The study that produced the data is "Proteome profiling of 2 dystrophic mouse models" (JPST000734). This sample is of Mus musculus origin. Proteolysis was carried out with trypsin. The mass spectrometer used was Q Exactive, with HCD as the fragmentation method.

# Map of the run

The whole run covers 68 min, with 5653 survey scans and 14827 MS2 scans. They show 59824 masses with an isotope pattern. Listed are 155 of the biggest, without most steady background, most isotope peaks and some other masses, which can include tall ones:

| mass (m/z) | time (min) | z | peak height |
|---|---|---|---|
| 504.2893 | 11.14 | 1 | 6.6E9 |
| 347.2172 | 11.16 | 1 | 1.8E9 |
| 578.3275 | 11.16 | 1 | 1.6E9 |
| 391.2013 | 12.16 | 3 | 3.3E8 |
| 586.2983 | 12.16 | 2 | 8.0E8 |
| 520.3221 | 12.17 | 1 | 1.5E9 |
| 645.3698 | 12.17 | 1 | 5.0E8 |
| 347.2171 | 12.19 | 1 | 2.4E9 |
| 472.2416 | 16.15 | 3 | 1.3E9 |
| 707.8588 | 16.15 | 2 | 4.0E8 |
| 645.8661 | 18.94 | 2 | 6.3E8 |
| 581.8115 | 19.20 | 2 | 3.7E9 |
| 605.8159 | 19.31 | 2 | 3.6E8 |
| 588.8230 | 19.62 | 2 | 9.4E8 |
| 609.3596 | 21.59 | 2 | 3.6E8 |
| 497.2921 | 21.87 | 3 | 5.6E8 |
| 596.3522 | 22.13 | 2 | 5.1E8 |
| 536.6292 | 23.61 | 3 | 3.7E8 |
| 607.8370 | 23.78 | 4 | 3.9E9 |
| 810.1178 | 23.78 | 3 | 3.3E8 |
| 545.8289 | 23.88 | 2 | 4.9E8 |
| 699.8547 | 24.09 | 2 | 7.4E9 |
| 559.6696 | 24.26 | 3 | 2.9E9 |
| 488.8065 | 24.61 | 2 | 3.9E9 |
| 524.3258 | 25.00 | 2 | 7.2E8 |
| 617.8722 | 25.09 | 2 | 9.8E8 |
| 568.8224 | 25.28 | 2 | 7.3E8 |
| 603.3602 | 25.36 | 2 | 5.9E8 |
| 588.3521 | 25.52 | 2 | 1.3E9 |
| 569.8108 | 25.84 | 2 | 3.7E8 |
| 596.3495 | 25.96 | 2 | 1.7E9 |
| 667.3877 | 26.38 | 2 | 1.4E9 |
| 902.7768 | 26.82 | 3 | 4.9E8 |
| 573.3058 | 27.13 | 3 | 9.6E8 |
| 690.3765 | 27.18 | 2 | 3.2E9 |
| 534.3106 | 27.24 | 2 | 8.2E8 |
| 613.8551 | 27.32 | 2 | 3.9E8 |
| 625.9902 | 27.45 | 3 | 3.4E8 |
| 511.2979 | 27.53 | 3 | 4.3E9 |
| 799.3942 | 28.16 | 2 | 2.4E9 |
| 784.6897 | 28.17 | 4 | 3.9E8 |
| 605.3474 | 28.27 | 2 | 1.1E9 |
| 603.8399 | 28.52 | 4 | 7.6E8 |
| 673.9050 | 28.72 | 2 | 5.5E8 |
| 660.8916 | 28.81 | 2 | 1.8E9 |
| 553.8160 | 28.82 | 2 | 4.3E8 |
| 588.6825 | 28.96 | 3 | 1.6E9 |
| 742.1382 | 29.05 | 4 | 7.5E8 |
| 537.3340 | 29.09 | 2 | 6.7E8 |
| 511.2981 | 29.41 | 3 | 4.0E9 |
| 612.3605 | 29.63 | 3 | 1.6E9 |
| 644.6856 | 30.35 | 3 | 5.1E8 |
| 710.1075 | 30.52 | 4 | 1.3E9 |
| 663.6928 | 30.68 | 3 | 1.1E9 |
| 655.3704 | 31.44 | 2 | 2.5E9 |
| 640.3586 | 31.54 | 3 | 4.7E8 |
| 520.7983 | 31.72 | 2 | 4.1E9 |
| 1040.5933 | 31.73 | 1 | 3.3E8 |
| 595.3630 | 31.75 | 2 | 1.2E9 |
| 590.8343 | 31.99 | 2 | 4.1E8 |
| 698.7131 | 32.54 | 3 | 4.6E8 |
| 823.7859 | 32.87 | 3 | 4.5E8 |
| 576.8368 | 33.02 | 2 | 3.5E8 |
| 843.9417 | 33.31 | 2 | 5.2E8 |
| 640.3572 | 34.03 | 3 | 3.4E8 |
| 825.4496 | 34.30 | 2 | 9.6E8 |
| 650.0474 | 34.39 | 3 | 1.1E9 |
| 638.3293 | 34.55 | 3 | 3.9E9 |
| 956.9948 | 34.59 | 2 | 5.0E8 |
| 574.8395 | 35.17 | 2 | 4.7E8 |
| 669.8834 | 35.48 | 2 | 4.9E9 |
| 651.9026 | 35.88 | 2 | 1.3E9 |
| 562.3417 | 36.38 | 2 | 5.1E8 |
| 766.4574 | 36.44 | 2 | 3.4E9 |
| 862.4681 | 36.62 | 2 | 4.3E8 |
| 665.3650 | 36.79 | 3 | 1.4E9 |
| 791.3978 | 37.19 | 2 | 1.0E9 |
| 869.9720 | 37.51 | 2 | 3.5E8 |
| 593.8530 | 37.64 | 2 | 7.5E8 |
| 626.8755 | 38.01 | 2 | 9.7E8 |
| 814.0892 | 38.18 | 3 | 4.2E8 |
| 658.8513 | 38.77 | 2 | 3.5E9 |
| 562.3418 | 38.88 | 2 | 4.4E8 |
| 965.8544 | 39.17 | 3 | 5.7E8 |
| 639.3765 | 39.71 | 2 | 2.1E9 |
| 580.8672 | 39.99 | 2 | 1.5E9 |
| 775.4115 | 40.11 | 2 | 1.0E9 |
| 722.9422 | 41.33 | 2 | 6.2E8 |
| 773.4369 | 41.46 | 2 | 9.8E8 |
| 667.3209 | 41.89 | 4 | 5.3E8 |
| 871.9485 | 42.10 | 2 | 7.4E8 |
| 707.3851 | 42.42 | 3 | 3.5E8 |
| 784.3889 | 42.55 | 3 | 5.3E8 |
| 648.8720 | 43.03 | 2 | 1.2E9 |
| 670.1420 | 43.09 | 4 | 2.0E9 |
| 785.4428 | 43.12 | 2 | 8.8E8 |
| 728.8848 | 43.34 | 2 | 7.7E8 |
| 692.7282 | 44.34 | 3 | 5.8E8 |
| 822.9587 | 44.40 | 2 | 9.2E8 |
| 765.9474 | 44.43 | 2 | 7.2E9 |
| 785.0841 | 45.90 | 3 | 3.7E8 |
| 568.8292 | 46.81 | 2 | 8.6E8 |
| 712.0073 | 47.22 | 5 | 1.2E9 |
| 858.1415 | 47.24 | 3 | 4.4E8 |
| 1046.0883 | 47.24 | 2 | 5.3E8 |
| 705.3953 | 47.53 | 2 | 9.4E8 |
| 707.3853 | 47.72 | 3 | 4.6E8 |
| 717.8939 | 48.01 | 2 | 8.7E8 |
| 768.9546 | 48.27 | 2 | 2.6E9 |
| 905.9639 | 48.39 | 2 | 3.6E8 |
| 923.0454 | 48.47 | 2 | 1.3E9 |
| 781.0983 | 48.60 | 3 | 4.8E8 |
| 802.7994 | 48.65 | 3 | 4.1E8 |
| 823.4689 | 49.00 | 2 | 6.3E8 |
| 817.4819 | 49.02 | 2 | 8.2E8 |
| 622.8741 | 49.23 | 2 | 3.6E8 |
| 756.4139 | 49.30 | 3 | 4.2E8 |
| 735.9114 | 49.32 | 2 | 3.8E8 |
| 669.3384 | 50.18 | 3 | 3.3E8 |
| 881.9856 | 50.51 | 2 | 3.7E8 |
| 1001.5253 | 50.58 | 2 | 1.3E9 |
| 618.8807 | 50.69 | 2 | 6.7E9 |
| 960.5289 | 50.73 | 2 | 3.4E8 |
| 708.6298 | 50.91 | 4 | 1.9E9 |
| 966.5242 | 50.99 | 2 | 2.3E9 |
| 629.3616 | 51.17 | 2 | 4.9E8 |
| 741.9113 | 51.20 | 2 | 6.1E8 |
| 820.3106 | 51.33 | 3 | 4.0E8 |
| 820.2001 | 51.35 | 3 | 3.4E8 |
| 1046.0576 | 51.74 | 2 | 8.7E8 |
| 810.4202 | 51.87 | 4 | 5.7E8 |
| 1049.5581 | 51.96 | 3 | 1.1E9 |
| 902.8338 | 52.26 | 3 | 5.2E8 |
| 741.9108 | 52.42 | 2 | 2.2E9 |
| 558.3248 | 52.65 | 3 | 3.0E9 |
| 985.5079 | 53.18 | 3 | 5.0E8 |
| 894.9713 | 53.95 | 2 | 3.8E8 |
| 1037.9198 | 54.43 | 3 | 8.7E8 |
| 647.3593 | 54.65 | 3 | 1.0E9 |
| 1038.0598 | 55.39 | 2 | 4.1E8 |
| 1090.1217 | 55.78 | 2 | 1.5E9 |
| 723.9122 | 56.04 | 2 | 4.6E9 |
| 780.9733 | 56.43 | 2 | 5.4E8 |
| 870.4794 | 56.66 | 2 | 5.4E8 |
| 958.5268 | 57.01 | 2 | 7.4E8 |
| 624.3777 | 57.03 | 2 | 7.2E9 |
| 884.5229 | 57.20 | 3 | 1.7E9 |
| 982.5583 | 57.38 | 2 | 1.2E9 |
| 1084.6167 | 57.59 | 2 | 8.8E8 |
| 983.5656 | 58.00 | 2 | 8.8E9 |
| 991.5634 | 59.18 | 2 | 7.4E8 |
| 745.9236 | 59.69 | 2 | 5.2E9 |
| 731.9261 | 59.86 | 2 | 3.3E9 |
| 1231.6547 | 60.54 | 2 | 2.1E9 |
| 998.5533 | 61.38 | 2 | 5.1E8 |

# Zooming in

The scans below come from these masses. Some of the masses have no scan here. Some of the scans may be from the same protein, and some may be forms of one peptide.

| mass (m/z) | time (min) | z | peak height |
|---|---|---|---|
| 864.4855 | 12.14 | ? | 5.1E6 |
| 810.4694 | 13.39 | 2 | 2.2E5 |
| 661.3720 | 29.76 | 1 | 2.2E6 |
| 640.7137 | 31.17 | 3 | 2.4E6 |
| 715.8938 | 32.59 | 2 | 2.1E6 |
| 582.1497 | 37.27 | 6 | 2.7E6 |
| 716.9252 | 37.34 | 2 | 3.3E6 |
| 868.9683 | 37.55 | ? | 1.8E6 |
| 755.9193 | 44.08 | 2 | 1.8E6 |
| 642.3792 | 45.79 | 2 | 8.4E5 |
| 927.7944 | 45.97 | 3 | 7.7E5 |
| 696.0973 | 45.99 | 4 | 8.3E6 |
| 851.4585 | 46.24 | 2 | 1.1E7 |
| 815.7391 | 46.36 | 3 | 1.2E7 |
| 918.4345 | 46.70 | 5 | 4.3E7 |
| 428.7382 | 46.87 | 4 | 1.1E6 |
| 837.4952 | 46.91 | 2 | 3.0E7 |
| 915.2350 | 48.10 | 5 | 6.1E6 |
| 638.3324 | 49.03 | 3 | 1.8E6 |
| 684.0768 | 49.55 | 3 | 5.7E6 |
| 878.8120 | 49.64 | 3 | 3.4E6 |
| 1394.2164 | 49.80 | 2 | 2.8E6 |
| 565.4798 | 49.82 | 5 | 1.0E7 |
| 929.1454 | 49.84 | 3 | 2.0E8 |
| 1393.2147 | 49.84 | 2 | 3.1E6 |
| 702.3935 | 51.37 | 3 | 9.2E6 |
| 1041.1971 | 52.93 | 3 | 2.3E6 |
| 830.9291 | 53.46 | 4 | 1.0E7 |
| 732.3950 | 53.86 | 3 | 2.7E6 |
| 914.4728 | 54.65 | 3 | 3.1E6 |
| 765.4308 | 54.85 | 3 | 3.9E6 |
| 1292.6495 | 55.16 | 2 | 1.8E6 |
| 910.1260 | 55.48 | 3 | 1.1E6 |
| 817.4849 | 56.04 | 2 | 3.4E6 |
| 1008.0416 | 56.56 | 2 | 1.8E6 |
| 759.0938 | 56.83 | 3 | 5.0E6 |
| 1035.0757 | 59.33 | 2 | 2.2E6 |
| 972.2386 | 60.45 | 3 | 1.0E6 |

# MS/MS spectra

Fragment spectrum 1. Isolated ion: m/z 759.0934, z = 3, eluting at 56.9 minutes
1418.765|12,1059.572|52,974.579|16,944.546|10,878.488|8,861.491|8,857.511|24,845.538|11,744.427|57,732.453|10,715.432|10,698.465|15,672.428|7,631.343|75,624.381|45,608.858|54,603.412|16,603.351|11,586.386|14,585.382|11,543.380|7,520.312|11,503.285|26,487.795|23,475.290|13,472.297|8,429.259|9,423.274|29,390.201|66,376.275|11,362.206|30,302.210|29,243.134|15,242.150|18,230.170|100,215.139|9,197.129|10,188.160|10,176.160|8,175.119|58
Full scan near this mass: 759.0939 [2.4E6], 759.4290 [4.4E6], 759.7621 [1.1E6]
Matched peaks: 175.119 y1, 603.412 y3, 302.210 y3^2, 732.453 y4, 845.538 y5, 423.274 y5^2, 974.579 y6, 487.795 y6^2, 608.858 y8^2, 1418.765 y10, 390.201 b1, 503.285 b2, 631.343 b3, 744.427 b4, 857.511 b5, 944.546 b6, 1059.572 b7, 586.386 y3-NH3, 715.432 y4-NH3, 878.488 y13-NH3^2, 362.206 a1, 475.290 a2, 603.351 a3, 215.139 internal LE-CO, 242.150 internal LQ, 243.134 internal LE, 230.170 cleaved tag
Top hit: (tmt)-C(cam)LQLLSDLEELEAK(tmt)R
Est. probability: 99%

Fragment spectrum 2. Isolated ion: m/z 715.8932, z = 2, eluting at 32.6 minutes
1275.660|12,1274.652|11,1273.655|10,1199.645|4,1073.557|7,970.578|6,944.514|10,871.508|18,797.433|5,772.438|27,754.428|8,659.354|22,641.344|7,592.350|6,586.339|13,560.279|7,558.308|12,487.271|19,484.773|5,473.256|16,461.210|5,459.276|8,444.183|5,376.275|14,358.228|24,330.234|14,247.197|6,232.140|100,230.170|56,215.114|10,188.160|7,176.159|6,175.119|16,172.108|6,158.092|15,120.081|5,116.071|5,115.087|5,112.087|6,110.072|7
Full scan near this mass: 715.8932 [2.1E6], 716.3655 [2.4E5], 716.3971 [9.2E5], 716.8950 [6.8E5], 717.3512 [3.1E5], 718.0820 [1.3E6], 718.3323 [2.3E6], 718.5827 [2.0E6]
Matched peaks: 175.119 y1, 232.140 y2, 461.210 y5, 560.279 y6, 944.514 y10, 1073.557 y11, 358.228 b1, 487.271 b2, 558.308 b3, 659.354 b4, 772.438 b5, 871.508 b6, 970.578 b7, 1199.645 b10, 158.092 y1-NH3, 215.114 y2-NH3, 444.183 y5-NH3, 641.344 b4-H2O, 754.428 b5-H2O, 330.234 a1, 459.276 a2, 112.087 imm(R-NH3), 230.170 cleaved tag
Top hit: (tmt)-QEATLVVGGDGR
Est. probability: 99%

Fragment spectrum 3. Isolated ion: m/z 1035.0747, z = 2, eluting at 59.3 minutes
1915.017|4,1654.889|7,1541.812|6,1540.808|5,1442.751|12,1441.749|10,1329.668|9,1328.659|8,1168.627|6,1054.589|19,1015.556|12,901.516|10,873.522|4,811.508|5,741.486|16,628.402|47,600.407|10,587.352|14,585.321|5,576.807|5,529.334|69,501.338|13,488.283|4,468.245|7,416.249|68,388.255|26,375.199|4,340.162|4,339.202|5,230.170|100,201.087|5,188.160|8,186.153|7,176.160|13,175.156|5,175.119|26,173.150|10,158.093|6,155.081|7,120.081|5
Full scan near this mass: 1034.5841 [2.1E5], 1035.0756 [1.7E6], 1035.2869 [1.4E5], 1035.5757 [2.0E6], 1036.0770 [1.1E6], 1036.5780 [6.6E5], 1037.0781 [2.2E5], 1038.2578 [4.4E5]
Matched peaks: 175.119 y1, 375.199 y3, 488.283 y4, 587.352 y5, 1054.589 y10, 1168.627 y11, 1328.659 y12, 1441.749 y13, 1540.808 y14, 416.249 b1, 529.334 b2, 628.402 b3, 741.486 b4, 901.516 b5, 1015.556 b6, 158.093 y1-NH3, 388.255 a1, 501.338 a2, 600.407 a3, 873.522 a5, 155.081 internal PG, 201.087 internal AE, 339.202 internal PGLA, 468.245 internal PGLAE, 230.170 cleaved tag, 1329.668 y12 M+1, 1442.751 y13 M+1, 1541.812 y14 M+1
Top hit: (tmt)-WLVLC(cam)NPGLAEVIAER
Est. probability: 99%

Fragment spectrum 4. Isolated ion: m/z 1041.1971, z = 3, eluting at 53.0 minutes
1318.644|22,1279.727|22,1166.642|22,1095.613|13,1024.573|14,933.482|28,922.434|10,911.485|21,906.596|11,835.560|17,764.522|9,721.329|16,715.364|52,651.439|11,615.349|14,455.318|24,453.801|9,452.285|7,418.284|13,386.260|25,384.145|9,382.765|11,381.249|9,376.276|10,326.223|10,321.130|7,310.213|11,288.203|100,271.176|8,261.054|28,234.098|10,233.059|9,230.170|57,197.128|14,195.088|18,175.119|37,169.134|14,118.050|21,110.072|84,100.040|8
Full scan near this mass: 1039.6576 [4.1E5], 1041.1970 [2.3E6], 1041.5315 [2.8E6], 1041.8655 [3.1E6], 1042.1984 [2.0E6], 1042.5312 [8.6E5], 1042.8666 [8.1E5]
Matched peaks: 175.119 y1, 288.203 y2, 721.329 y6, 933.482 y8, 1318.644 y13, 715.364 b3, 911.485 b5, 1024.573 b6, 1095.613 b7, 1166.642 b8, 1279.727 b9, 271.176 y2-NH3, 169.134 internal PV-CO, 195.088 internal HG, 197.128 internal PV, 310.213 internal PVI, 381.249 internal PVIA, 452.285 internal PVIAA, 110.072 imm(H), 230.170 cleaved tag
Top hit: (tmt)-C(cam)PK(succ)PVIAAIHGGC(cam)IGGGVDLVSAC(cam)DIR
Est. probability: 40%

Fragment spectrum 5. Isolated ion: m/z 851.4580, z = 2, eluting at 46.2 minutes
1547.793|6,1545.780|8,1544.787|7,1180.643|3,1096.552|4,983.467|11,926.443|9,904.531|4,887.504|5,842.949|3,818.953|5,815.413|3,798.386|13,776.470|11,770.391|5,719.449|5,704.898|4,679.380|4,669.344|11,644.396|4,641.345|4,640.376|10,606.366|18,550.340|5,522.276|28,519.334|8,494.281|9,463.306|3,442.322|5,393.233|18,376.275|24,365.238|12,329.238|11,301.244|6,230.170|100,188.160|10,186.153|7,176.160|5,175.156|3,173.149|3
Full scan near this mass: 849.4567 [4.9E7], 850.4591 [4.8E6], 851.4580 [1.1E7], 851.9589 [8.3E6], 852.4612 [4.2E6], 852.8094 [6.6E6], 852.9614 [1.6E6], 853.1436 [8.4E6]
Matched peaks: 376.275 y1, 519.334 y2, 606.366 y3, 719.449 y4, 776.470 y5, 904.531 y6, 1180.643 y8, 393.233 b1, 522.276 b2, 669.344 b3, 798.386 b4, 926.443 b5, 983.467 b6, 1096.552 b7, 887.504 y6-NH3, 365.238 a1, 494.281 a2, 641.345 a3, 770.391 a4, 842.949 precursor-NH3^2, 230.170 cleaved tag
Top hit: (tmt)-YEFEQGLSE(me)K(tmt)
Est. probability: 90%

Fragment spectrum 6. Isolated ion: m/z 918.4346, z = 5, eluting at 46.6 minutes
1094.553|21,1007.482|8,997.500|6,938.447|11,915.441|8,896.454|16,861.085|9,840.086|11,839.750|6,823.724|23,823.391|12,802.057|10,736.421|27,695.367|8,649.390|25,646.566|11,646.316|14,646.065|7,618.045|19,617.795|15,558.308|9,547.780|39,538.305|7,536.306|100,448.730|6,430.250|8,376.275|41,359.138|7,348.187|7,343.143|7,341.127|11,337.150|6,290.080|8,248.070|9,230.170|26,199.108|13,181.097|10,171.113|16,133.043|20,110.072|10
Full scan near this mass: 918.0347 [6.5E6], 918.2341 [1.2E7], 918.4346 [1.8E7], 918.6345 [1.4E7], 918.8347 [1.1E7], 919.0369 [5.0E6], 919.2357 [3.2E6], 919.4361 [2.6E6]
Matched peaks: 376.275 y1, 536.306 y2, 649.390 y3, 736.421 y4, 896.454 y5, 448.730 y5^2, 997.500 y6, 1094.553 y7, 547.780 y7^2, 430.250 b2, 558.308 b3, 695.367 b4, 348.187 b4^2, 823.391 b16^3, 861.085 b17^3, 915.441 b18^3, 171.113 internal PT-CO, 181.097 internal PT-H2O, 199.108 internal PT, 248.070 internal SC(cam), 290.080 internal C(cam)E, 341.127 internal PTC(cam)-H2O, 359.138 internal PTC(cam), 110.072 imm(H), 133.043 imm(C(cam)), 230.170 cleaved tag, 823.724 b16^3 M+1
Top hit: (tmt)-AEQHLM(ox)C(cam)EEHEDEK(tmt)INIYC(cam)LSC(cam)EVPTC(cam)SLC(cam)K(tmt) via the M+2 peak
Est. probability: 85%

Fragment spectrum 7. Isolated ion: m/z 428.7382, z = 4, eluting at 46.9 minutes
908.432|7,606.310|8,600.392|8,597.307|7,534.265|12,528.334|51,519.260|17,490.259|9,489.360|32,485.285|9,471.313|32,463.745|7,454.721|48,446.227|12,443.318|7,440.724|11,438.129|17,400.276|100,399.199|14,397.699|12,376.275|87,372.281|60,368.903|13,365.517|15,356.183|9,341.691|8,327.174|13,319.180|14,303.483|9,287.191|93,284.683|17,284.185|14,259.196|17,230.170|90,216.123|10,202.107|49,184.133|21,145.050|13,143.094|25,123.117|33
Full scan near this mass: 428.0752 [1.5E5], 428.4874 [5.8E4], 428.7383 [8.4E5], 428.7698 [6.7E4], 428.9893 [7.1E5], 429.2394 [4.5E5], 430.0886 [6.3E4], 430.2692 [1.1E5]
Matched peaks: 376.275 y1, 489.360 y2, 287.191 b1, 400.276 b2, 471.313 b3, 528.334 b4, 908.432 b7, 600.392 y3-H2O, 534.265 y7-H2O^2, 259.196 a1, 372.281 a2, 443.318 a3, 438.129 internal GVE(ca)N, 230.170 cleaved tag
Top hit: (tmt)-GLAGVENVSELK(tmt) + a calcium ion in place of two protons (+37.947 Da) (site open)
Est. probability: 90%

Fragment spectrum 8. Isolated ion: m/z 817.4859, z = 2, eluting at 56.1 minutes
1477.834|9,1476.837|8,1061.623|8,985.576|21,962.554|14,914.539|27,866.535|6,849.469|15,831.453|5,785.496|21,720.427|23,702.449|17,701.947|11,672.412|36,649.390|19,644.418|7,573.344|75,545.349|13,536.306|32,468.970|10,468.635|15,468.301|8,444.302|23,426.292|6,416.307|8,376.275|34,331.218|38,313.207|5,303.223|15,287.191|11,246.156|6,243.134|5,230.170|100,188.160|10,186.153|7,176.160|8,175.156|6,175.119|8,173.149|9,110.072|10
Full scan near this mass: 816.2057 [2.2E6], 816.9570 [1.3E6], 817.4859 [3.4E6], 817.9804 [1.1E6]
Matched peaks: 376.275 y1, 536.306 y2, 649.390 y3, 720.427 y4, 849.469 y5, 962.554 y6, 1061.623 y7, 331.218 b1, 444.302 b2, 573.344 b3, 672.412 b4, 785.496 b5, 914.539 b6, 985.576 b7, 831.453 y5-H2O, 426.292 b2-H2O, 303.223 a1, 416.307 a2, 545.349 a3, 644.418 a4, 243.134 internal LE, 230.170 cleaved tag
Top hit: (tmt)-TLEVLEALC(cam)K(tmt)
Est. probability: 99%

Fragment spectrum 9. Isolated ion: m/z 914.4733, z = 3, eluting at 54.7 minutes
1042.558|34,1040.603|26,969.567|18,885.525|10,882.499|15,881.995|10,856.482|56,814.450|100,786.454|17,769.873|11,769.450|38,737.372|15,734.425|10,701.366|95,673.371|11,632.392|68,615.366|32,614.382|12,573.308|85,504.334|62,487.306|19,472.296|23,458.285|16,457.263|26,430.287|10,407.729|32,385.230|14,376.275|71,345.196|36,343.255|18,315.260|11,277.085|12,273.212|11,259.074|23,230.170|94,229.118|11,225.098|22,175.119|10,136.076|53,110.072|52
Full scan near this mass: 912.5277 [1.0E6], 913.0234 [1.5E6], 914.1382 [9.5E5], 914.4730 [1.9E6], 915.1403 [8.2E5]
Matched peaks: 376.275 y1, 504.334 y2, 632.392 y3, 769.450 y4, 385.230 y4^2, 856.482 y5, 969.567 y6, 1040.603 y7, 345.196 b1, 458.285 b2, 573.308 b3, 701.366 b4, 814.450 b5, 1042.558 b7, 487.306 y2-NH3, 614.382 y3-H2O, 615.366 y3-NH3, 430.287 a2, 673.371 a4, 786.454 a5, 225.098 internal SH, 229.118 internal LD, 259.074 internal EM(ox)-H2O, 277.085 internal EM(ox), 110.072 imm(H), 136.076 imm(Y), 230.170 cleaved tag
Top hit: (tmt)-DLDQLVEM(ox)ANYYALSHQQK(tmt) via the M+1 peak
Est. probability: 99%

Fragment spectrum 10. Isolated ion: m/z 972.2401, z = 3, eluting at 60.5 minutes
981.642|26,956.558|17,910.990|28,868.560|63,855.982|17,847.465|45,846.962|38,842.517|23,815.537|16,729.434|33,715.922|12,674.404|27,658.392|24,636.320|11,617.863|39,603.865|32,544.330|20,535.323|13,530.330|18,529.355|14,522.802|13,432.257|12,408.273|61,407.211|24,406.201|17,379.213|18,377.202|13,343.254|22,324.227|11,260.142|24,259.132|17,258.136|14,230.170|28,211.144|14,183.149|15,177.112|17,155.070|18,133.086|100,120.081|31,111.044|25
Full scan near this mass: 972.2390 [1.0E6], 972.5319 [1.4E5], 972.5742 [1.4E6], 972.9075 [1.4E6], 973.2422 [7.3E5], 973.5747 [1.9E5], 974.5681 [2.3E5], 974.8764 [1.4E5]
Matched peaks: 432.257 y4, 868.560 y8, 981.642 y9, 343.254 b1, 815.537 b3, 408.273 b3^2, 544.330 b6^2, 617.863 b7^2, 674.404 b8^2, 846.962 b11^2, 910.990 b12^2, 535.323 b6-H2O^2, 715.922 b9-H2O^2, 183.149 internal LP-CO, 211.144 internal LP, 324.227 internal ILP, 120.081 imm(F), 230.170 cleaved tag, 847.465 b11^2 M+1
Top hit: (tmt)-LK(tmt)DQGSFLTEDQILPLLLGISR
Est. probability: 90%

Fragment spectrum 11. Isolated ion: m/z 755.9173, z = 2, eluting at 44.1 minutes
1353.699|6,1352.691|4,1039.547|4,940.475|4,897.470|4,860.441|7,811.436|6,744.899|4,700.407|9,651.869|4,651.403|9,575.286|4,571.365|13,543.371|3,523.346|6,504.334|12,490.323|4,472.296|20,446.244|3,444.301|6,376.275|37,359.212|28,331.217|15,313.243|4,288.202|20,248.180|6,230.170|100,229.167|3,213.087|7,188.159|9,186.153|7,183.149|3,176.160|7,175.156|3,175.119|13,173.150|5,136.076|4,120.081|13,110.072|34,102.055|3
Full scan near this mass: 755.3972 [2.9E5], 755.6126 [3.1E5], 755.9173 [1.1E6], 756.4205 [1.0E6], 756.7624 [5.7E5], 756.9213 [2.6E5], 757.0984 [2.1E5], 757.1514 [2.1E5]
Matched peaks: 376.275 y1, 504.334 y2, 651.403 y3, 811.436 y4, 940.475 y5, 1039.547 y6, 359.212 b1, 472.296 b2, 571.365 b3, 700.407 b4, 860.441 b5, 331.217 a1, 444.301 a2, 543.371 a3, 102.055 imm(E), 120.081 imm(F), 230.170 cleaved tag
Top hit: (tmt)-ELVEC(cam)FQK(tmt)
Est. probability: 99%

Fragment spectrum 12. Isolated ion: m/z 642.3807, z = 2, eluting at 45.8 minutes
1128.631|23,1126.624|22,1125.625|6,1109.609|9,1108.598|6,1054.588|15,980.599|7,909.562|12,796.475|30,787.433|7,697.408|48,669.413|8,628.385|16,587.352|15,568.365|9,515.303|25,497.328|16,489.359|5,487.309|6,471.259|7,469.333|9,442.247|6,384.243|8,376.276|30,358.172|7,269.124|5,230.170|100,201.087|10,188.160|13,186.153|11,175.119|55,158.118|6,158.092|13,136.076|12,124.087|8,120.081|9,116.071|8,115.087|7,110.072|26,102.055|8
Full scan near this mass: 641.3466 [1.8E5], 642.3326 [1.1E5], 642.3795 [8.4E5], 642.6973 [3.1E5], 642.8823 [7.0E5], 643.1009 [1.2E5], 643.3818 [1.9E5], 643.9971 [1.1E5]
Matched peaks: 175.119 y1, 587.352 y5, 787.433 y7, 384.243 b2, 497.328 b3, 568.365 b4, 697.408 b5, 796.475 b6, 909.562 b7, 980.599 b8, 158.092 y1-NH3, 358.172 y3-NH3, 471.259 y4-NH3, 442.247 y8-NH3^2, 469.333 a3, 669.413 a5, 102.055 imm(E), 230.170 cleaved tag
Top hit: (tmt)-PGLAEVIAER
Est. probability: 99%

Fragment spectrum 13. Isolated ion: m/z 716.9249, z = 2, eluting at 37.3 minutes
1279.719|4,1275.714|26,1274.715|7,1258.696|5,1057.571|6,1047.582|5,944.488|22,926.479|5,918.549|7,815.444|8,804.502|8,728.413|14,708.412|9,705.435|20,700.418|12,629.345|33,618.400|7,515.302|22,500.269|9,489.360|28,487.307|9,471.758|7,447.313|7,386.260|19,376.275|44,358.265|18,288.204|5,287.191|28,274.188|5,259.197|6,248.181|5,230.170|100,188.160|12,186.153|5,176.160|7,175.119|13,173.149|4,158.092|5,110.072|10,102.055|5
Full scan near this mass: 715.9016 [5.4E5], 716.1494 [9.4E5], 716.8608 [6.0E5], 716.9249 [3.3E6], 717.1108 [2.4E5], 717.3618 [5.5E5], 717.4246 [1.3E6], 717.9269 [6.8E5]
Relative to scan 7, this peptide measures about 279.09 Da lighter. Recurring here: scan 7's b1, y1 and y2. Moved by the same mass: scan 7's b7 to 629.345 (b4 here).
Matched peaks: 376.275 y1, 489.360 y2, 618.400 y3, 705.435 y4, 804.502 y5, 918.549 y6, 1047.582 y7, 287.191 b1, 386.260 b2, 515.302 b3, 629.345 b4, 728.413 b5, 815.444 b6, 944.488 b7, 1057.571 b8, 926.479 b7-H2O, 259.197 a1, 358.265 a2, 487.307 a3, 700.418 a5, 708.412 precursor-NH3^2, 102.055 imm(E), 230.170 cleaved tag
Top hit: (tmt)-GVENVSELK(tmt)
Est. probability: 99%

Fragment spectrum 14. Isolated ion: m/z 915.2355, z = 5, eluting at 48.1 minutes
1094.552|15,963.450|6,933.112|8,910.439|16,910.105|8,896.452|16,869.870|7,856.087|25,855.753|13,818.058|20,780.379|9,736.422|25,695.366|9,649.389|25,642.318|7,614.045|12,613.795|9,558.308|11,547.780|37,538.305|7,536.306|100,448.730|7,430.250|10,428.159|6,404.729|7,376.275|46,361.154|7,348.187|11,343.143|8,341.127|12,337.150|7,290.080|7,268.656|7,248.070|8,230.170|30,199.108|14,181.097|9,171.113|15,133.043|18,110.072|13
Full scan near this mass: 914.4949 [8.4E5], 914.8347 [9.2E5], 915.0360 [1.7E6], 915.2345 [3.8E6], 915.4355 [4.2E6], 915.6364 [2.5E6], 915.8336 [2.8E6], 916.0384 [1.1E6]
Matched peaks: 376.275 y1, 536.306 y2, 268.656 y2^2, 649.389 y3, 736.422 y4, 896.452 y5, 448.730 y5^2, 1094.552 y7, 547.780 y7^2, 430.250 b2, 558.308 b3, 695.366 b4, 348.187 b4^2, 404.729 b5^2, 869.870 b12^2, 818.058 b16^3, 855.753 b17^3, 910.105 b18^3, 963.450 b19^3, 171.113 internal PT-CO, 181.097 internal PT-H2O, 199.108 internal PT, 248.070 internal SC(cam), 290.080 internal C(cam)E, 343.143 internal C(cam)LS-H2O, 361.154 internal C(cam)LS, 110.072 imm(H), 133.043 imm(C(cam)), 230.170 cleaved tag, 856.087 b17^3 M+1, 910.439 b18^3 M+1
Top hit: (tmt)-AEQHLMC(cam)EEHEDEK(tmt)INIYC(cam)LSC(cam)EVPTC(cam)SLC(cam)K(tmt) via the M+2 peak
Est. probability: 95%

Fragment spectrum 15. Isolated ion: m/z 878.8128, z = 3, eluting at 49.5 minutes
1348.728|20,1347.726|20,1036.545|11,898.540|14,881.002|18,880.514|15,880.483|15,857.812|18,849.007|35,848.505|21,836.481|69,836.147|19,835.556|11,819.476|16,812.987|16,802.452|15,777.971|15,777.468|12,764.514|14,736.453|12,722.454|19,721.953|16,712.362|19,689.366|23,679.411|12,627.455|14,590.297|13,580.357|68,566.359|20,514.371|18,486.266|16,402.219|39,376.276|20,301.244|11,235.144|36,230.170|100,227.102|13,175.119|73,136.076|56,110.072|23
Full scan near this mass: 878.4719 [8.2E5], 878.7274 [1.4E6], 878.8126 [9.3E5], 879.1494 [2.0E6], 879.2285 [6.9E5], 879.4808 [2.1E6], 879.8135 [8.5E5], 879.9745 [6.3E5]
Matched peaks: 175.119 y1, 402.219 b2, 590.297 b4, 689.366 b5, 802.452 b6, 580.357 b7^2, 679.411 b9^2, 486.266 y4-CH4SO, 712.362 y6-CH4SO, 230.170 cleaved tag
Top hit: (tmt)-GDTSVLK(tmt)PTLM(ox)AAVPEIM(ox)DR
Est. probability: 90%

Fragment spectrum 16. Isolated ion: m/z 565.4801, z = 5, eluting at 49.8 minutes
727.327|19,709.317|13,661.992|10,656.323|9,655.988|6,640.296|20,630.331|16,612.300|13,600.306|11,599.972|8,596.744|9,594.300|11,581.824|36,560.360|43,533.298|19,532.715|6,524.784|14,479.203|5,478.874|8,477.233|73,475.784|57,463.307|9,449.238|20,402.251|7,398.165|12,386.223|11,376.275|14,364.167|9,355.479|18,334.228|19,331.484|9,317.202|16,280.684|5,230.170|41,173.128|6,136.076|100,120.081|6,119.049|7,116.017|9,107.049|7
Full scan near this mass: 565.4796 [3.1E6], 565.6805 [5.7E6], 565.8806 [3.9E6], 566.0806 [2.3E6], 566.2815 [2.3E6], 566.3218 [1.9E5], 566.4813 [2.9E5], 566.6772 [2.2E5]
Matched peaks: 376.275 y1, 463.307 y2, 560.360 y3, 280.684 y3^2, 402.251 y5^2, 475.784 y6^2, 533.298 y7^2, 581.824 y8^2, 661.992 y15^3, 317.202 b1, 477.233 b2, 640.296 b3, 727.327 b4, 524.784 y7-NH3^2, 630.331 y9-NH3^2, 709.317 b4-H2O, 449.238 a2, 612.300 a3, 120.081 imm(F), 136.076 imm(Y), 230.170 cleaved tag
Top hit: (tmt)-SC(cam)YSLADQLELNPDFSRPSK(tmt) with a calcium ion in place of two protons (+37.947 Da); the site is not settled
Est. probability: 90%

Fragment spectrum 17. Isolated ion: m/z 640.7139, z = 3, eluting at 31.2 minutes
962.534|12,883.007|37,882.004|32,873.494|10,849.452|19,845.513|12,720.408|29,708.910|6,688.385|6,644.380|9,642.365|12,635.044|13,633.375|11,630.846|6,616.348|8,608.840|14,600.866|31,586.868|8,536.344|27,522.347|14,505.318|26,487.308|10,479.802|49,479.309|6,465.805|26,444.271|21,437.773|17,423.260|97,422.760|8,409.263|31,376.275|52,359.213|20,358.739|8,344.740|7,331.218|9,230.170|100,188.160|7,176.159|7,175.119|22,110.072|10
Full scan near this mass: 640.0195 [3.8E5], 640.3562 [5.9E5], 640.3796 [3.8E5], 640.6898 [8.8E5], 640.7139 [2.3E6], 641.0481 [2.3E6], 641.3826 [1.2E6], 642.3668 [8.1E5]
Matched peaks: 376.275 y1, 505.318 y2, 633.375 y3, 720.408 y4, 849.452 y5, 962.534 y6, 359.213 b1, 358.739 b2^2, 845.513 b3, 423.260 b3^2, 479.802 b4^2, 536.344 b5^2, 600.866 b6^2, 644.380 b7^2, 487.308 y2-H2O, 616.348 y3-NH3, 331.218 a1, 635.044 precursor-NH3^3, 230.170 cleaved tag
Top hit: (tmt)-EK(tmt)EILESQEK(tmt)
Est. probability: 99%

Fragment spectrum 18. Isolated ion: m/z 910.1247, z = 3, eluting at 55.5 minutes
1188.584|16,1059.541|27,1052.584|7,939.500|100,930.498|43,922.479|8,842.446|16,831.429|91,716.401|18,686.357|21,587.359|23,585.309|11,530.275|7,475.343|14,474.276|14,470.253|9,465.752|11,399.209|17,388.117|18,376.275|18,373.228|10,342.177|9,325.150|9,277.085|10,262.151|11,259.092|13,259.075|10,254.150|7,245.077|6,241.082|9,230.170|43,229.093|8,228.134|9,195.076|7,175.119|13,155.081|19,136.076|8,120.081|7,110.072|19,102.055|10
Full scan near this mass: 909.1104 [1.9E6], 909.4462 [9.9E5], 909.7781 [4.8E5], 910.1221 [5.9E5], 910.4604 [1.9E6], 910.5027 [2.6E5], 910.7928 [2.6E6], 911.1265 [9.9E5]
Matched peaks: 175.119 y1, 262.151 y2, 399.209 y3, 585.309 y5, 686.357 y6, 842.446 y8, 939.500 y9, 470.253 y9^2, 1052.584 y10, 373.228 b1, 474.276 b2, 587.359 b3, 716.401 b4, 831.429 b5, 930.498 b6, 1059.541 b7, 1188.584 b8, 922.479 y9-NH3, 155.081 internal PG, 228.134 internal LN, 229.093 internal NN, 241.082 internal EE-H2O, 245.077 internal ED, 254.150 internal PGV, 259.075 internal EM(ox)-H2O, 259.092 internal EE, 277.085 internal EM(ox), 342.177 internal LNN, 102.055 imm(E), 110.072 imm(H), 230.170 cleaved tag
Top hit: (tmt)-E(me)TIEDVEEM(ox)LNNLPGVTSVHSR
Est. probability: 90%

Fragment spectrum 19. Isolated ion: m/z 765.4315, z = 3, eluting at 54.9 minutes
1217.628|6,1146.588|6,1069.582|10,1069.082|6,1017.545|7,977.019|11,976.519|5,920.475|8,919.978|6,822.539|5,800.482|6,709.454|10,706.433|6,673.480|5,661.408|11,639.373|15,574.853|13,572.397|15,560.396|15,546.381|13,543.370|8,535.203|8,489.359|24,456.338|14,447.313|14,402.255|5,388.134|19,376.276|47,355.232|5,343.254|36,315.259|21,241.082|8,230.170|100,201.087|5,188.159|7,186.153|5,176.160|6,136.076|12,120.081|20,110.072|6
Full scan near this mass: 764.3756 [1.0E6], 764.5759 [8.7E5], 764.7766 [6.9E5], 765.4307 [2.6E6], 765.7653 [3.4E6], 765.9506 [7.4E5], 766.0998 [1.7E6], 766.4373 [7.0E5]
Matched peaks: 376.276 y1, 447.313 y2, 546.381 y3, 661.408 y4, 574.853 y8^2, 639.373 y9^2, 919.978 y14^2, 976.519 y15^2, 343.254 b1, 456.338 b2, 543.370 b3, 706.433 b4, 1017.545 b7, 1146.588 b8, 1217.628 b9, 800.482 y5-NH3, 315.259 a1, 201.087 internal EA, 120.081 imm(F), 136.076 imm(Y), 230.170 cleaved tag, 920.475 y14^2 M+1, 977.019 y15^2 M+1
Top hit: (tmt)-LLSYVDD(-h2o)EAFIRDVAK(tmt)
Est. probability: 45%
Runners-up: (tmt)-LLSYVD(-h2o)DEAFIRDVAK(tmt) (45%)
The doubt is over which residue is modified.

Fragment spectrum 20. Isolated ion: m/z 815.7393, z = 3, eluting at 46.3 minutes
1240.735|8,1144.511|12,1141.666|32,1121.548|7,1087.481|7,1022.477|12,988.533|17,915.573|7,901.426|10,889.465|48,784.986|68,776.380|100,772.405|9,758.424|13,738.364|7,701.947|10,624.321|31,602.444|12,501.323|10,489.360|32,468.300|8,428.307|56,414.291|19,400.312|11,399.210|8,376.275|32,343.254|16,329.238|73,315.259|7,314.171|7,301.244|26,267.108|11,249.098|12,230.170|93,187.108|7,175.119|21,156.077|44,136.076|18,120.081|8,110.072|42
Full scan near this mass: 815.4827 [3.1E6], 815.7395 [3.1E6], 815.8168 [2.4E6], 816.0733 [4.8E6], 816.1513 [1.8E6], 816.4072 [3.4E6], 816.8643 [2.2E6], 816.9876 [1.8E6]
Matched peaks: 175.119 y1, 399.210 y3, 624.321 y5, 738.364 y6, 901.426 y7, 1087.481 y9, 1144.511 y10, 343.254 b1, 414.291 b2, 501.323 b3, 776.380 b5, 889.465 b6, 988.533 b7, 315.259 a1, 314.171 internal VVD, 110.072 imm(H), 136.076 imm(Y), 230.170 cleaved tag
Top hit: (tmt)-LASC(cam)DIVVDVGGEYNPQSHR
Est. probability: 99%

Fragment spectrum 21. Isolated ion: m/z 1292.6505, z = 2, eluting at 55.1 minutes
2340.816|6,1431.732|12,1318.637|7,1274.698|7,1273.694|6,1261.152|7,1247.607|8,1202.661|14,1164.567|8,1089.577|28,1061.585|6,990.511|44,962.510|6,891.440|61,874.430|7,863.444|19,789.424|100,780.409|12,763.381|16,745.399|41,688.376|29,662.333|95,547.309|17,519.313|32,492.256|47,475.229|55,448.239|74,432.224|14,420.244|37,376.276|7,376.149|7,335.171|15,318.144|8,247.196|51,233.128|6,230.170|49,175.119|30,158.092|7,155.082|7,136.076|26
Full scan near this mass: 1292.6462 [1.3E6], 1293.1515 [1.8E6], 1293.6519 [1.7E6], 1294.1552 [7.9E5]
Matched peaks: 175.119 y1, 492.256 y4, 688.376 y6, 789.424 y7, 1164.567 y10, 448.239 b1, 547.309 b2, 662.333 b3, 763.381 b4, 891.440 b5, 990.511 b6, 1089.577 b7, 1202.661 b8, 1273.694 b9, 158.092 y1-NH3, 475.229 y4-NH3, 1247.607 y11-CH4SO, 1318.637 y12-CH4SO, 1431.732 y13-CH4SO, 420.244 a1, 519.313 a2, 863.444 a5, 962.510 a6, 1061.585 a7, 155.082 internal PG, 318.144 internal PGY, 376.149 internal PYD, 136.076 imm(Y), 230.170 cleaved tag, 1274.698 b9 M+1
Top hit: (tmt)-W(diox)VDTQVVLAM(ox)PYDTPVPGYR
Est. probability: 90%

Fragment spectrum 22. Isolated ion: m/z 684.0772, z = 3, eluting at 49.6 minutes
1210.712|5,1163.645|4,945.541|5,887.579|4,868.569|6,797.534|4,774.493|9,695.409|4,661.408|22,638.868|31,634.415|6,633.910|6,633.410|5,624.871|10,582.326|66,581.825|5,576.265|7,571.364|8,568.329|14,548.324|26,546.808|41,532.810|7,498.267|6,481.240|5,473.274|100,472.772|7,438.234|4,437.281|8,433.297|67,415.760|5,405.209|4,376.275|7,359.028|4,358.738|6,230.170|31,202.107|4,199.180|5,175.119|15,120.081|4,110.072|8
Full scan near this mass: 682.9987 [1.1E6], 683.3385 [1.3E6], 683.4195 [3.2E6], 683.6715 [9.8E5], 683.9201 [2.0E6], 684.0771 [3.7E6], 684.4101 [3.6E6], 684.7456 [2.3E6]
Matched peaks: 376.275 y1, 433.297 y2, 548.324 y3, 661.408 y4, 774.493 y5, 887.579 y6, 358.738 b2^2, 415.760 b3^2, 945.541 b4, 473.274 b4^2, 546.808 b5^2, 1163.645 b6, 582.326 b6^2, 638.868 b7^2, 695.409 b8^2, 120.081 imm(F), 230.170 cleaved tag
Top hit: (tmt)-K(tmt)ENDFALIIDGK(tmt)
Est. probability: 99%

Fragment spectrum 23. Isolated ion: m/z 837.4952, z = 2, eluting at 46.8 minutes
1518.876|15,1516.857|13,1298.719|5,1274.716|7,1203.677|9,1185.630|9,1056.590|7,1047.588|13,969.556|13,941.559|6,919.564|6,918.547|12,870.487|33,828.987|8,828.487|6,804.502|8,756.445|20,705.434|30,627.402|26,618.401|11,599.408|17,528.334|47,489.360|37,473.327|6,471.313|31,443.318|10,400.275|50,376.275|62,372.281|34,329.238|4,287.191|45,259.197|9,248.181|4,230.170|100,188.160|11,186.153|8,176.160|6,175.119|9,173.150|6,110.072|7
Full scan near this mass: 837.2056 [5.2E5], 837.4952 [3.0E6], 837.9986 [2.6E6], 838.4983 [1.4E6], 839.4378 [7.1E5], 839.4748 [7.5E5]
Against scan 7, the neutral mass is about 37.95 Da lighter. Shared peaks include that scan's b1, b2, b3, b4, y1 and y2. Moved by the same mass: scan 7's b7 to 870.487.
Matched peaks: 376.275 y1, 489.360 y2, 618.401 y3, 705.434 y4, 804.502 y5, 918.547 y6, 1047.588 y7, 1203.677 y9, 1274.716 y10, 287.191 b1, 400.275 b2, 471.313 b3, 528.334 b4, 627.402 b5, 756.445 b6, 870.487 b7, 969.556 b8, 1056.590 b9, 1185.630 b10, 1298.719 b11, 259.197 a1, 372.281 a2, 443.318 a3, 599.408 a5, 941.559 a8, 828.487 precursor-H2O^2, 828.987 precursor-NH3^2, 230.170 cleaved tag
Top hit: (tmt)-GLAGVENVSELK(tmt)
Est. probability: 99%

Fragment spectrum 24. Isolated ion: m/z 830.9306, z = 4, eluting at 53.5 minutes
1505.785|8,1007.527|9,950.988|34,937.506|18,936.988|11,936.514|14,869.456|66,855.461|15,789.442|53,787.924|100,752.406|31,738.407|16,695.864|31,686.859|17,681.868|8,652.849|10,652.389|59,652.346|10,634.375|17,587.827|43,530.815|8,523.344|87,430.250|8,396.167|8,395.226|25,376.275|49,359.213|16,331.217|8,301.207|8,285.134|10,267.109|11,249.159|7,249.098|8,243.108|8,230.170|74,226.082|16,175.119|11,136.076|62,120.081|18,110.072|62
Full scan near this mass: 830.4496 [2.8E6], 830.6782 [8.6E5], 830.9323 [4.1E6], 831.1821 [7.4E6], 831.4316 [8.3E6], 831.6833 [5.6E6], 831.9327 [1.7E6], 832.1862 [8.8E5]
Matched peaks: 376.275 y1, 523.344 y2, 652.389 y3, 789.442 y4, 395.226 y4^2, 936.514 y5, 359.213 b1, 430.250 b2, 587.827 b7^2, 652.346 b8^2, 695.864 b9^2, 752.406 b10^2, 787.924 b11^2, 869.456 b12^2, 950.988 b13^2, 1007.527 b14^2, 634.375 y3-H2O, 686.859 b9-H2O^2, 331.217 a1, 243.108 internal NQ, 249.098 internal HE-H2O, 267.109 internal HE, 285.134 internal FH, 110.072 imm(H), 120.081 imm(F), 136.076 imm(Y), 230.170 cleaved tag, 652.849 b8^2 M+1
Top hit: (tmt)-EAGSQK(tmt)DESLAYYIENQFHEFK(tmt)
Est. probability: 99%

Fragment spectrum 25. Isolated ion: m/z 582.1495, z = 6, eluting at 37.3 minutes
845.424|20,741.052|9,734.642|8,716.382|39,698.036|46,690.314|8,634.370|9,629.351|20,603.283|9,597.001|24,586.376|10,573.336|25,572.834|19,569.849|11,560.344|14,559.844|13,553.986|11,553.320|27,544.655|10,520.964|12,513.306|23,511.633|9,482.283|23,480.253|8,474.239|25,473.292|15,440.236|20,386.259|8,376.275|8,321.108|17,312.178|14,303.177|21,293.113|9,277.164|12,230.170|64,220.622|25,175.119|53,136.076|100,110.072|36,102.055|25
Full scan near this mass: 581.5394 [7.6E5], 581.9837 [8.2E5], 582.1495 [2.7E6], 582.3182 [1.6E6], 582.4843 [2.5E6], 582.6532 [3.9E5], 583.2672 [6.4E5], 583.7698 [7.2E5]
Matched peaks: 175.119 y1, 303.177 y2, 440.236 y3, 220.622 y3^2, 553.320 y4, 277.164 y4^2, 513.306 y6^2, 569.849 y7^2, 634.370 y8^2, 474.239 b2, 603.283 b3, 690.314 b4, 480.253 b6^2, 520.964 b9^3, 553.986 b10^3, 597.001 b11^3, 698.036 b14^3, 741.052 b15^3, 473.292 internal K(tmt)D, 586.376 internal K(tmt)VE, 102.055 imm(E), 110.072 imm(H), 230.170 cleaved tag
Top hit: (tmt)-EDESIRPFK(tmt)VETSDEEIK(tmt)DLHQR
Est. probability: 99%

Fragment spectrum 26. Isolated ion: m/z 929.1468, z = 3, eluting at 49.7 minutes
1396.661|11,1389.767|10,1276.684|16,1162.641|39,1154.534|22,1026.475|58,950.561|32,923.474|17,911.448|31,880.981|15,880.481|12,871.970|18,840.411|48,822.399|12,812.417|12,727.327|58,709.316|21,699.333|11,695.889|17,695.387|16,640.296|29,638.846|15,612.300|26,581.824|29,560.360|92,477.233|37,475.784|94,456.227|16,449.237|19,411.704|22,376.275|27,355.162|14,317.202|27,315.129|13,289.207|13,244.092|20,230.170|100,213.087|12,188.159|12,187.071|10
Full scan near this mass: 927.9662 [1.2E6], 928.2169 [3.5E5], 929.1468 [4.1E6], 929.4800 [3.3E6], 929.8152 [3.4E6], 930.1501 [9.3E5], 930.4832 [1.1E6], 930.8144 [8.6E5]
Relative to scan 16, the neutral mass is about 37.95 Da lighter. Shared peaks include scan 16's b1, b2, b3, b4, y1, y3, y6^2 and y8^2.
Matched peaks: 376.275 y1, 560.360 y3, 950.561 y6, 475.784 y6^2, 1162.641 y8, 581.824 y8^2, 1276.684 y9, 638.846 y9^2, 1389.767 y10, 695.387 y10^2, 880.481 y13^2, 317.202 b1, 477.233 b2, 640.296 b3, 727.327 b4, 840.411 b5, 911.448 b6, 1026.475 b7, 1154.534 b8, 1396.661 b10, 871.970 y13-NH3^2, 709.316 b4-H2O, 822.399 b5-H2O, 289.207 a1, 449.237 a2, 612.300 a3, 699.333 a4, 812.417 a5, 923.474 precursor-NH3^3, 187.071 internal AD, 213.087 internal PD, 244.092 internal DQ, 315.129 internal ADQ, 230.170 cleaved tag, 695.889 y10^2 M+1, 880.981 y13^2 M+1
Top hit: (tmt)-SC(cam)YSLADQLELNPDFSRPSK(tmt)
Est. probability: 99%

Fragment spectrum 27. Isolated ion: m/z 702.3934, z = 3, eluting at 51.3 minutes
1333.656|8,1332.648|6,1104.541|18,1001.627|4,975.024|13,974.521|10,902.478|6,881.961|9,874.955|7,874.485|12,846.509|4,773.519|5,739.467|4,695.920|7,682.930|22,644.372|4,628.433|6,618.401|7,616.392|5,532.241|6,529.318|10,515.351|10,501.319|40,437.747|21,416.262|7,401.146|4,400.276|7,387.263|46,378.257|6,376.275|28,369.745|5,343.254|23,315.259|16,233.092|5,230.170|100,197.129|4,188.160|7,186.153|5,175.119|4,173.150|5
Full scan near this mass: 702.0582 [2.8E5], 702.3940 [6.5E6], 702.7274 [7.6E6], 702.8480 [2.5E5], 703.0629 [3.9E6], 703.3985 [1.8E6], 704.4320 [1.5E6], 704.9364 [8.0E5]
Matched peaks: 376.275 y1, 773.519 y4, 387.263 y4^2, 1001.627 y6, 501.319 y6^2, 881.961 y13^2, 343.254 b1, 400.276 b2, 529.318 b3, 902.478 b6, 1104.541 b8, 1332.648 b10, 515.351 y2-NH3, 628.433 y3-NH3, 315.259 a1, 874.485 a6, 230.170 cleaved tag, 1333.656 b10 M+1
Top hit: (tmt)-IGED(-h2o)YISDLDQLRK(tmt)
Est. probability: 75%
Runners-up: (tmt)-IGEDYISD(-h2o)LDQLRK(tmt) (10%)
The doubt is over which residue is modified.

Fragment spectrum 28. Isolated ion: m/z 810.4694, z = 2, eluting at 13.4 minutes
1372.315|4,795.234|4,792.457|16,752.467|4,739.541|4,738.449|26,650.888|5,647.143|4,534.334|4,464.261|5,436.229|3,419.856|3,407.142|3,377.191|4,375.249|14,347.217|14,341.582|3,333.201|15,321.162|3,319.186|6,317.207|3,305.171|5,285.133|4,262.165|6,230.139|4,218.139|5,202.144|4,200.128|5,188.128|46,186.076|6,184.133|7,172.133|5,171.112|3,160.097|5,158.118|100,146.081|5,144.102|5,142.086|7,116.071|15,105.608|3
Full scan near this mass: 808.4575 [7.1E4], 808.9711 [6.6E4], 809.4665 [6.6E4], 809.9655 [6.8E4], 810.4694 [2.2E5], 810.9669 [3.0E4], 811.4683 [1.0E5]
Matched peaks: no assignments
Top hit: no confident match

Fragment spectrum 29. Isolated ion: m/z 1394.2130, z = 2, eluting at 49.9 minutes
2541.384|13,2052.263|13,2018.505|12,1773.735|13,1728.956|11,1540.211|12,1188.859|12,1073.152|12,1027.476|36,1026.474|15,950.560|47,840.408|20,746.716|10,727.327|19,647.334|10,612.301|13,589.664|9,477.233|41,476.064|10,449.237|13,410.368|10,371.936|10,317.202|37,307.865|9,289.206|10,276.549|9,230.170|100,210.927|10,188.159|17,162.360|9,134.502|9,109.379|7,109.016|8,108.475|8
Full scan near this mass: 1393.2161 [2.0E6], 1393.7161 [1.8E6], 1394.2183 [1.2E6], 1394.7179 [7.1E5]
Matched peaks: 950.560 y6, 317.202 b1, 477.233 b2, 727.327 b4, 840.408 b5, 1026.474 b7, 289.206 a1, 449.237 a2, 612.301 a3, 230.170 cleaved tag, 1027.476 b7 M+1
Top hit: (tmt)-SC(cam)YSLADQLELNPDFSRPSK(tmt) via the M+2 peak
Est. probability: 70%
Runners-up: (tmt)-SC(cam)YSLADQ(deam)LELNPDFSRPSK(tmt) via the M+1 peak (10%)
Deamidation and a 13C precursor both add about 1 Da.

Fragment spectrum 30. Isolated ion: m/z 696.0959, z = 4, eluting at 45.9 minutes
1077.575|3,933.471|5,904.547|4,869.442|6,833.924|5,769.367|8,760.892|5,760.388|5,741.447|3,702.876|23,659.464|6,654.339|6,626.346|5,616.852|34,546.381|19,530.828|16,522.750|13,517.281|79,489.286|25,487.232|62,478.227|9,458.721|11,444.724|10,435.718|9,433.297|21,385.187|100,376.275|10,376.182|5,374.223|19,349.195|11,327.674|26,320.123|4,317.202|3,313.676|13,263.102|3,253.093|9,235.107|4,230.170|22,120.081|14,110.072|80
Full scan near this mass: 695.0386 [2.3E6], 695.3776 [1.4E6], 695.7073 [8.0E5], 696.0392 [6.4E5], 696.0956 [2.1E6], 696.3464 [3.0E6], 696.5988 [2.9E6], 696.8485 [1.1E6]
Matched peaks: 376.275 y1, 433.297 y2, 546.381 y3, 659.464 y4, 904.547 y6, 530.828 y7^2, 616.852 y9^2, 702.876 y11^2, 760.388 y12^2, 833.924 y13^2, 869.442 y14^2, 933.471 y16^2, 317.202 b1, 374.223 b2, 517.281 b3, 654.339 b4, 327.674 b4^2, 769.367 b5, 385.187 b5^2, 458.721 b6^2, 487.232 b7^2, 522.750 b8^2, 376.182 b5-H2O^2, 478.227 b7-H2O^2, 489.286 a3, 626.346 a4, 235.107 internal DF-CO, 253.093 internal HD, 263.102 internal DF, 320.123 internal DFG, 110.072 imm(H), 120.081 imm(F), 230.170 cleaved tag, 760.892 y12^2 M+1
Top hit: (tmt)-SGE(me)HDFGAAFDGDGDRNMILGK(tmt)
Est. probability: 90%

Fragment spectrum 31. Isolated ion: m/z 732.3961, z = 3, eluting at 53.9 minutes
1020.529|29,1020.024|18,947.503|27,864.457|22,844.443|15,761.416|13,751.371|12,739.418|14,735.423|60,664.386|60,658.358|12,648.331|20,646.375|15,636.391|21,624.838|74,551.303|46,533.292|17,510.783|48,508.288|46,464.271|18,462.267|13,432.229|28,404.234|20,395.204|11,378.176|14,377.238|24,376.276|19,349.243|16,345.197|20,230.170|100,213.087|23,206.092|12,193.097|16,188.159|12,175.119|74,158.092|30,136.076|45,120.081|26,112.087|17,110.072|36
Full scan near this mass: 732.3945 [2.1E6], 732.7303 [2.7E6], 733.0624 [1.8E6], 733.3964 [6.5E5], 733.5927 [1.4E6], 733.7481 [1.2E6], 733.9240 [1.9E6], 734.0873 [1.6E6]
Matched peaks: 175.119 y1, 395.204 y3, 508.288 y4, 751.371 y6, 864.457 y7, 510.783 y8^2, 624.838 y10^2, 377.238 b1, 464.271 b2, 551.303 b3, 664.386 b4, 735.423 b5, 947.503 b7, 844.443 b13^2, 158.092 y1-NH3, 378.176 y3-NH3, 533.292 b3-H2O, 646.375 b4-H2O, 349.243 a1, 636.391 a4, 213.087 internal PD, 112.087 imm(R-NH3), 120.081 imm(F), 136.076 imm(Y), 230.170 cleaved tag
Top hit: (tmt)-FSSLAPDLDRLNELGYR
Est. probability: 99%

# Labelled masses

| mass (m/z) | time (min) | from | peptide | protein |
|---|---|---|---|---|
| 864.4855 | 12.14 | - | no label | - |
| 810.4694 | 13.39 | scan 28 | no label | - |
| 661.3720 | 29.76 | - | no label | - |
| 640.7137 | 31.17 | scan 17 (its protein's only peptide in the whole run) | (tmt)-EK(tmt)EILESQEK(tmt) | Kif16b (rests on one peptide) |
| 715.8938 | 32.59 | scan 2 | (tmt)-QEATLVVGGDGR | Pgm1 |
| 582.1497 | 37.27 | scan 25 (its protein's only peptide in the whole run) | (tmt)-EDESIRPFK(tmt)VETSDEEIK(tmt)DLHQR | Ephx1 (rests on one peptide) |
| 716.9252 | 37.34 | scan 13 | (tmt)-GVENVSELK(tmt) | Pygm |
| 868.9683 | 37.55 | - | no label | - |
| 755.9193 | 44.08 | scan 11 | (tmt)-ELVEC(cam)FQK(tmt) | Ech1 |
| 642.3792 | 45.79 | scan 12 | (tmt)-PGLAEVIAER | Pygm |
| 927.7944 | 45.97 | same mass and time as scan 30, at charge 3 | (tmt)-SGE(me)HDFGAAFDGDGDRNMILGK(tmt) | Pgm1 |
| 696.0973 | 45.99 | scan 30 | (tmt)-SGE(me)HDFGAAFDGDGDRNMILGK(tmt) | Pgm1 |
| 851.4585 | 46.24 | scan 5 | (tmt)-YEFEQGLSE(me)K(tmt) | Immt |
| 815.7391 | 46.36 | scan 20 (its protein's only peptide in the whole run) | (tmt)-LASC(cam)DIVVDVGGEYNPQSHR | Myg1 (rests on one peptide) |
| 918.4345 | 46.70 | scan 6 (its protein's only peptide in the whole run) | (tmt)-AEQHLM(ox)C(cam)EEHEDEK(tmt)INIYC(cam)LSC(cam)EVPTC(cam)SLC(cam)K(tmt) via the M+2 peak | Trim54 (rests on one peptide) |
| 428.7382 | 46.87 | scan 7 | (tmt)-GLAGVENVSELK(tmt) and a calcium ion in place of two protons (+37.947 Da), position not fixed by the fragments | Pygm |
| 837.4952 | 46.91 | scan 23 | (tmt)-GLAGVENVSELK(tmt) | Pygm |
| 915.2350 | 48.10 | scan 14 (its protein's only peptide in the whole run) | (tmt)-AEQHLMC(cam)EEHEDEK(tmt)INIYC(cam)LSC(cam)EVPTC(cam)SLC(cam)K(tmt) via the M+2 peak | Trim54 (rests on one peptide) |
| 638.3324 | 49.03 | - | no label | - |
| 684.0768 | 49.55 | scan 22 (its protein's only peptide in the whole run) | (tmt)-K(tmt)ENDFALIIDGK(tmt) | Atp8a1 (rests on one peptide) |
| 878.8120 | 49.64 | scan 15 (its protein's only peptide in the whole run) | (tmt)-GDTSVLK(tmt)PTLM(ox)AAVPEIM(ox)DR | Acsl3 (rests on one peptide) |
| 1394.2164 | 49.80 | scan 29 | (tmt)-SC(cam)YSLADQLELNPDFSRPSK(tmt) via the M+2 peak (uncertain) | Agl, if the peptide is right |
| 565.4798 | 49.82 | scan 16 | (tmt)-SC(cam)YSLADQLELNPDFSRPSK(tmt) + a calcium ion in place of two protons (+37.947 Da) (site open) | Agl |
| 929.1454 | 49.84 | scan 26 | (tmt)-SC(cam)YSLADQLELNPDFSRPSK(tmt) | Agl |
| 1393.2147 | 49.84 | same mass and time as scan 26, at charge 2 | (tmt)-SC(cam)YSLADQLELNPDFSRPSK(tmt) | Agl |
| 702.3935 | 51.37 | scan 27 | (tmt)-IGED(-h2o)YISDLDQLRK(tmt) (site uncertain) | Pygm |
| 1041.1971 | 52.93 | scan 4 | (tmt)-C(cam)PK(succ)PVIAAIHGGC(cam)IGGGVDLVSAC(cam)DIR (only a guess) | Ech1, if the peptide is right |
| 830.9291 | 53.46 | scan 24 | (tmt)-EAGSQK(tmt)DESLAYYIENQFHEFK(tmt) | Tfrc |
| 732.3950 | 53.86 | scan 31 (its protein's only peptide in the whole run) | (tmt)-FSSLAPDLDRLNELGYR | Syne1 (rests on one peptide) |
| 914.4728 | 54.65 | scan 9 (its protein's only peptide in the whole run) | (tmt)-DLDQLVEM(ox)ANYYALSHQQK(tmt) via the M+1 peak | Slc8a3 (rests on one peptide) |
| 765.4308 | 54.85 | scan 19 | (tmt)-LLSYVDD(-h2o)EAFIRDVAK(tmt) (site uncertain) | Pygm |
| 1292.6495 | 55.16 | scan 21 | (tmt)-W(diox)VDTQVVLAM(ox)PYDTPVPGYR | Pygm |
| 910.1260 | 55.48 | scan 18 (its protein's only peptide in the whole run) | (tmt)-E(me)TIEDVEEM(ox)LNNLPGVTSVHSR | Psmd13 (rests on one peptide) |
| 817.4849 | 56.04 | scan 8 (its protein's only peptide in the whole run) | (tmt)-TLEVLEALC(cam)K(tmt) | Borcs6 (rests on one peptide) |
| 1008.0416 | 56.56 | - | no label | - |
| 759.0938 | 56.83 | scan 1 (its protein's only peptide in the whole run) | (tmt)-C(cam)LQLLSDLEELEAK(tmt)R | Vma22 (rests on one peptide) |
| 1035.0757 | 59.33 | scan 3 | (tmt)-WLVLC(cam)NPGLAEVIAER | Pygm |
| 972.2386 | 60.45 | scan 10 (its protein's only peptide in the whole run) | (tmt)-LK(tmt)DQGSFLTEDQILPLLLGISR | Stk16 (rests on one peptide) |

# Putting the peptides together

- Scans 2 and 30: 2 peptides of Phosphoglucomutase-1 (Pgm1, Q9D0F9). These scans cover residues 53-64 and 278-299 of its 562 residues.
- Scans 3, 7, 12, 13, 19, 21, 23 and 27: 7 peptides of Glycogen phosphorylase, muscle form (Pygm, Q9WUB3). These scans cover residues 18-29, 216-235 and 492-537 of its 842 residues.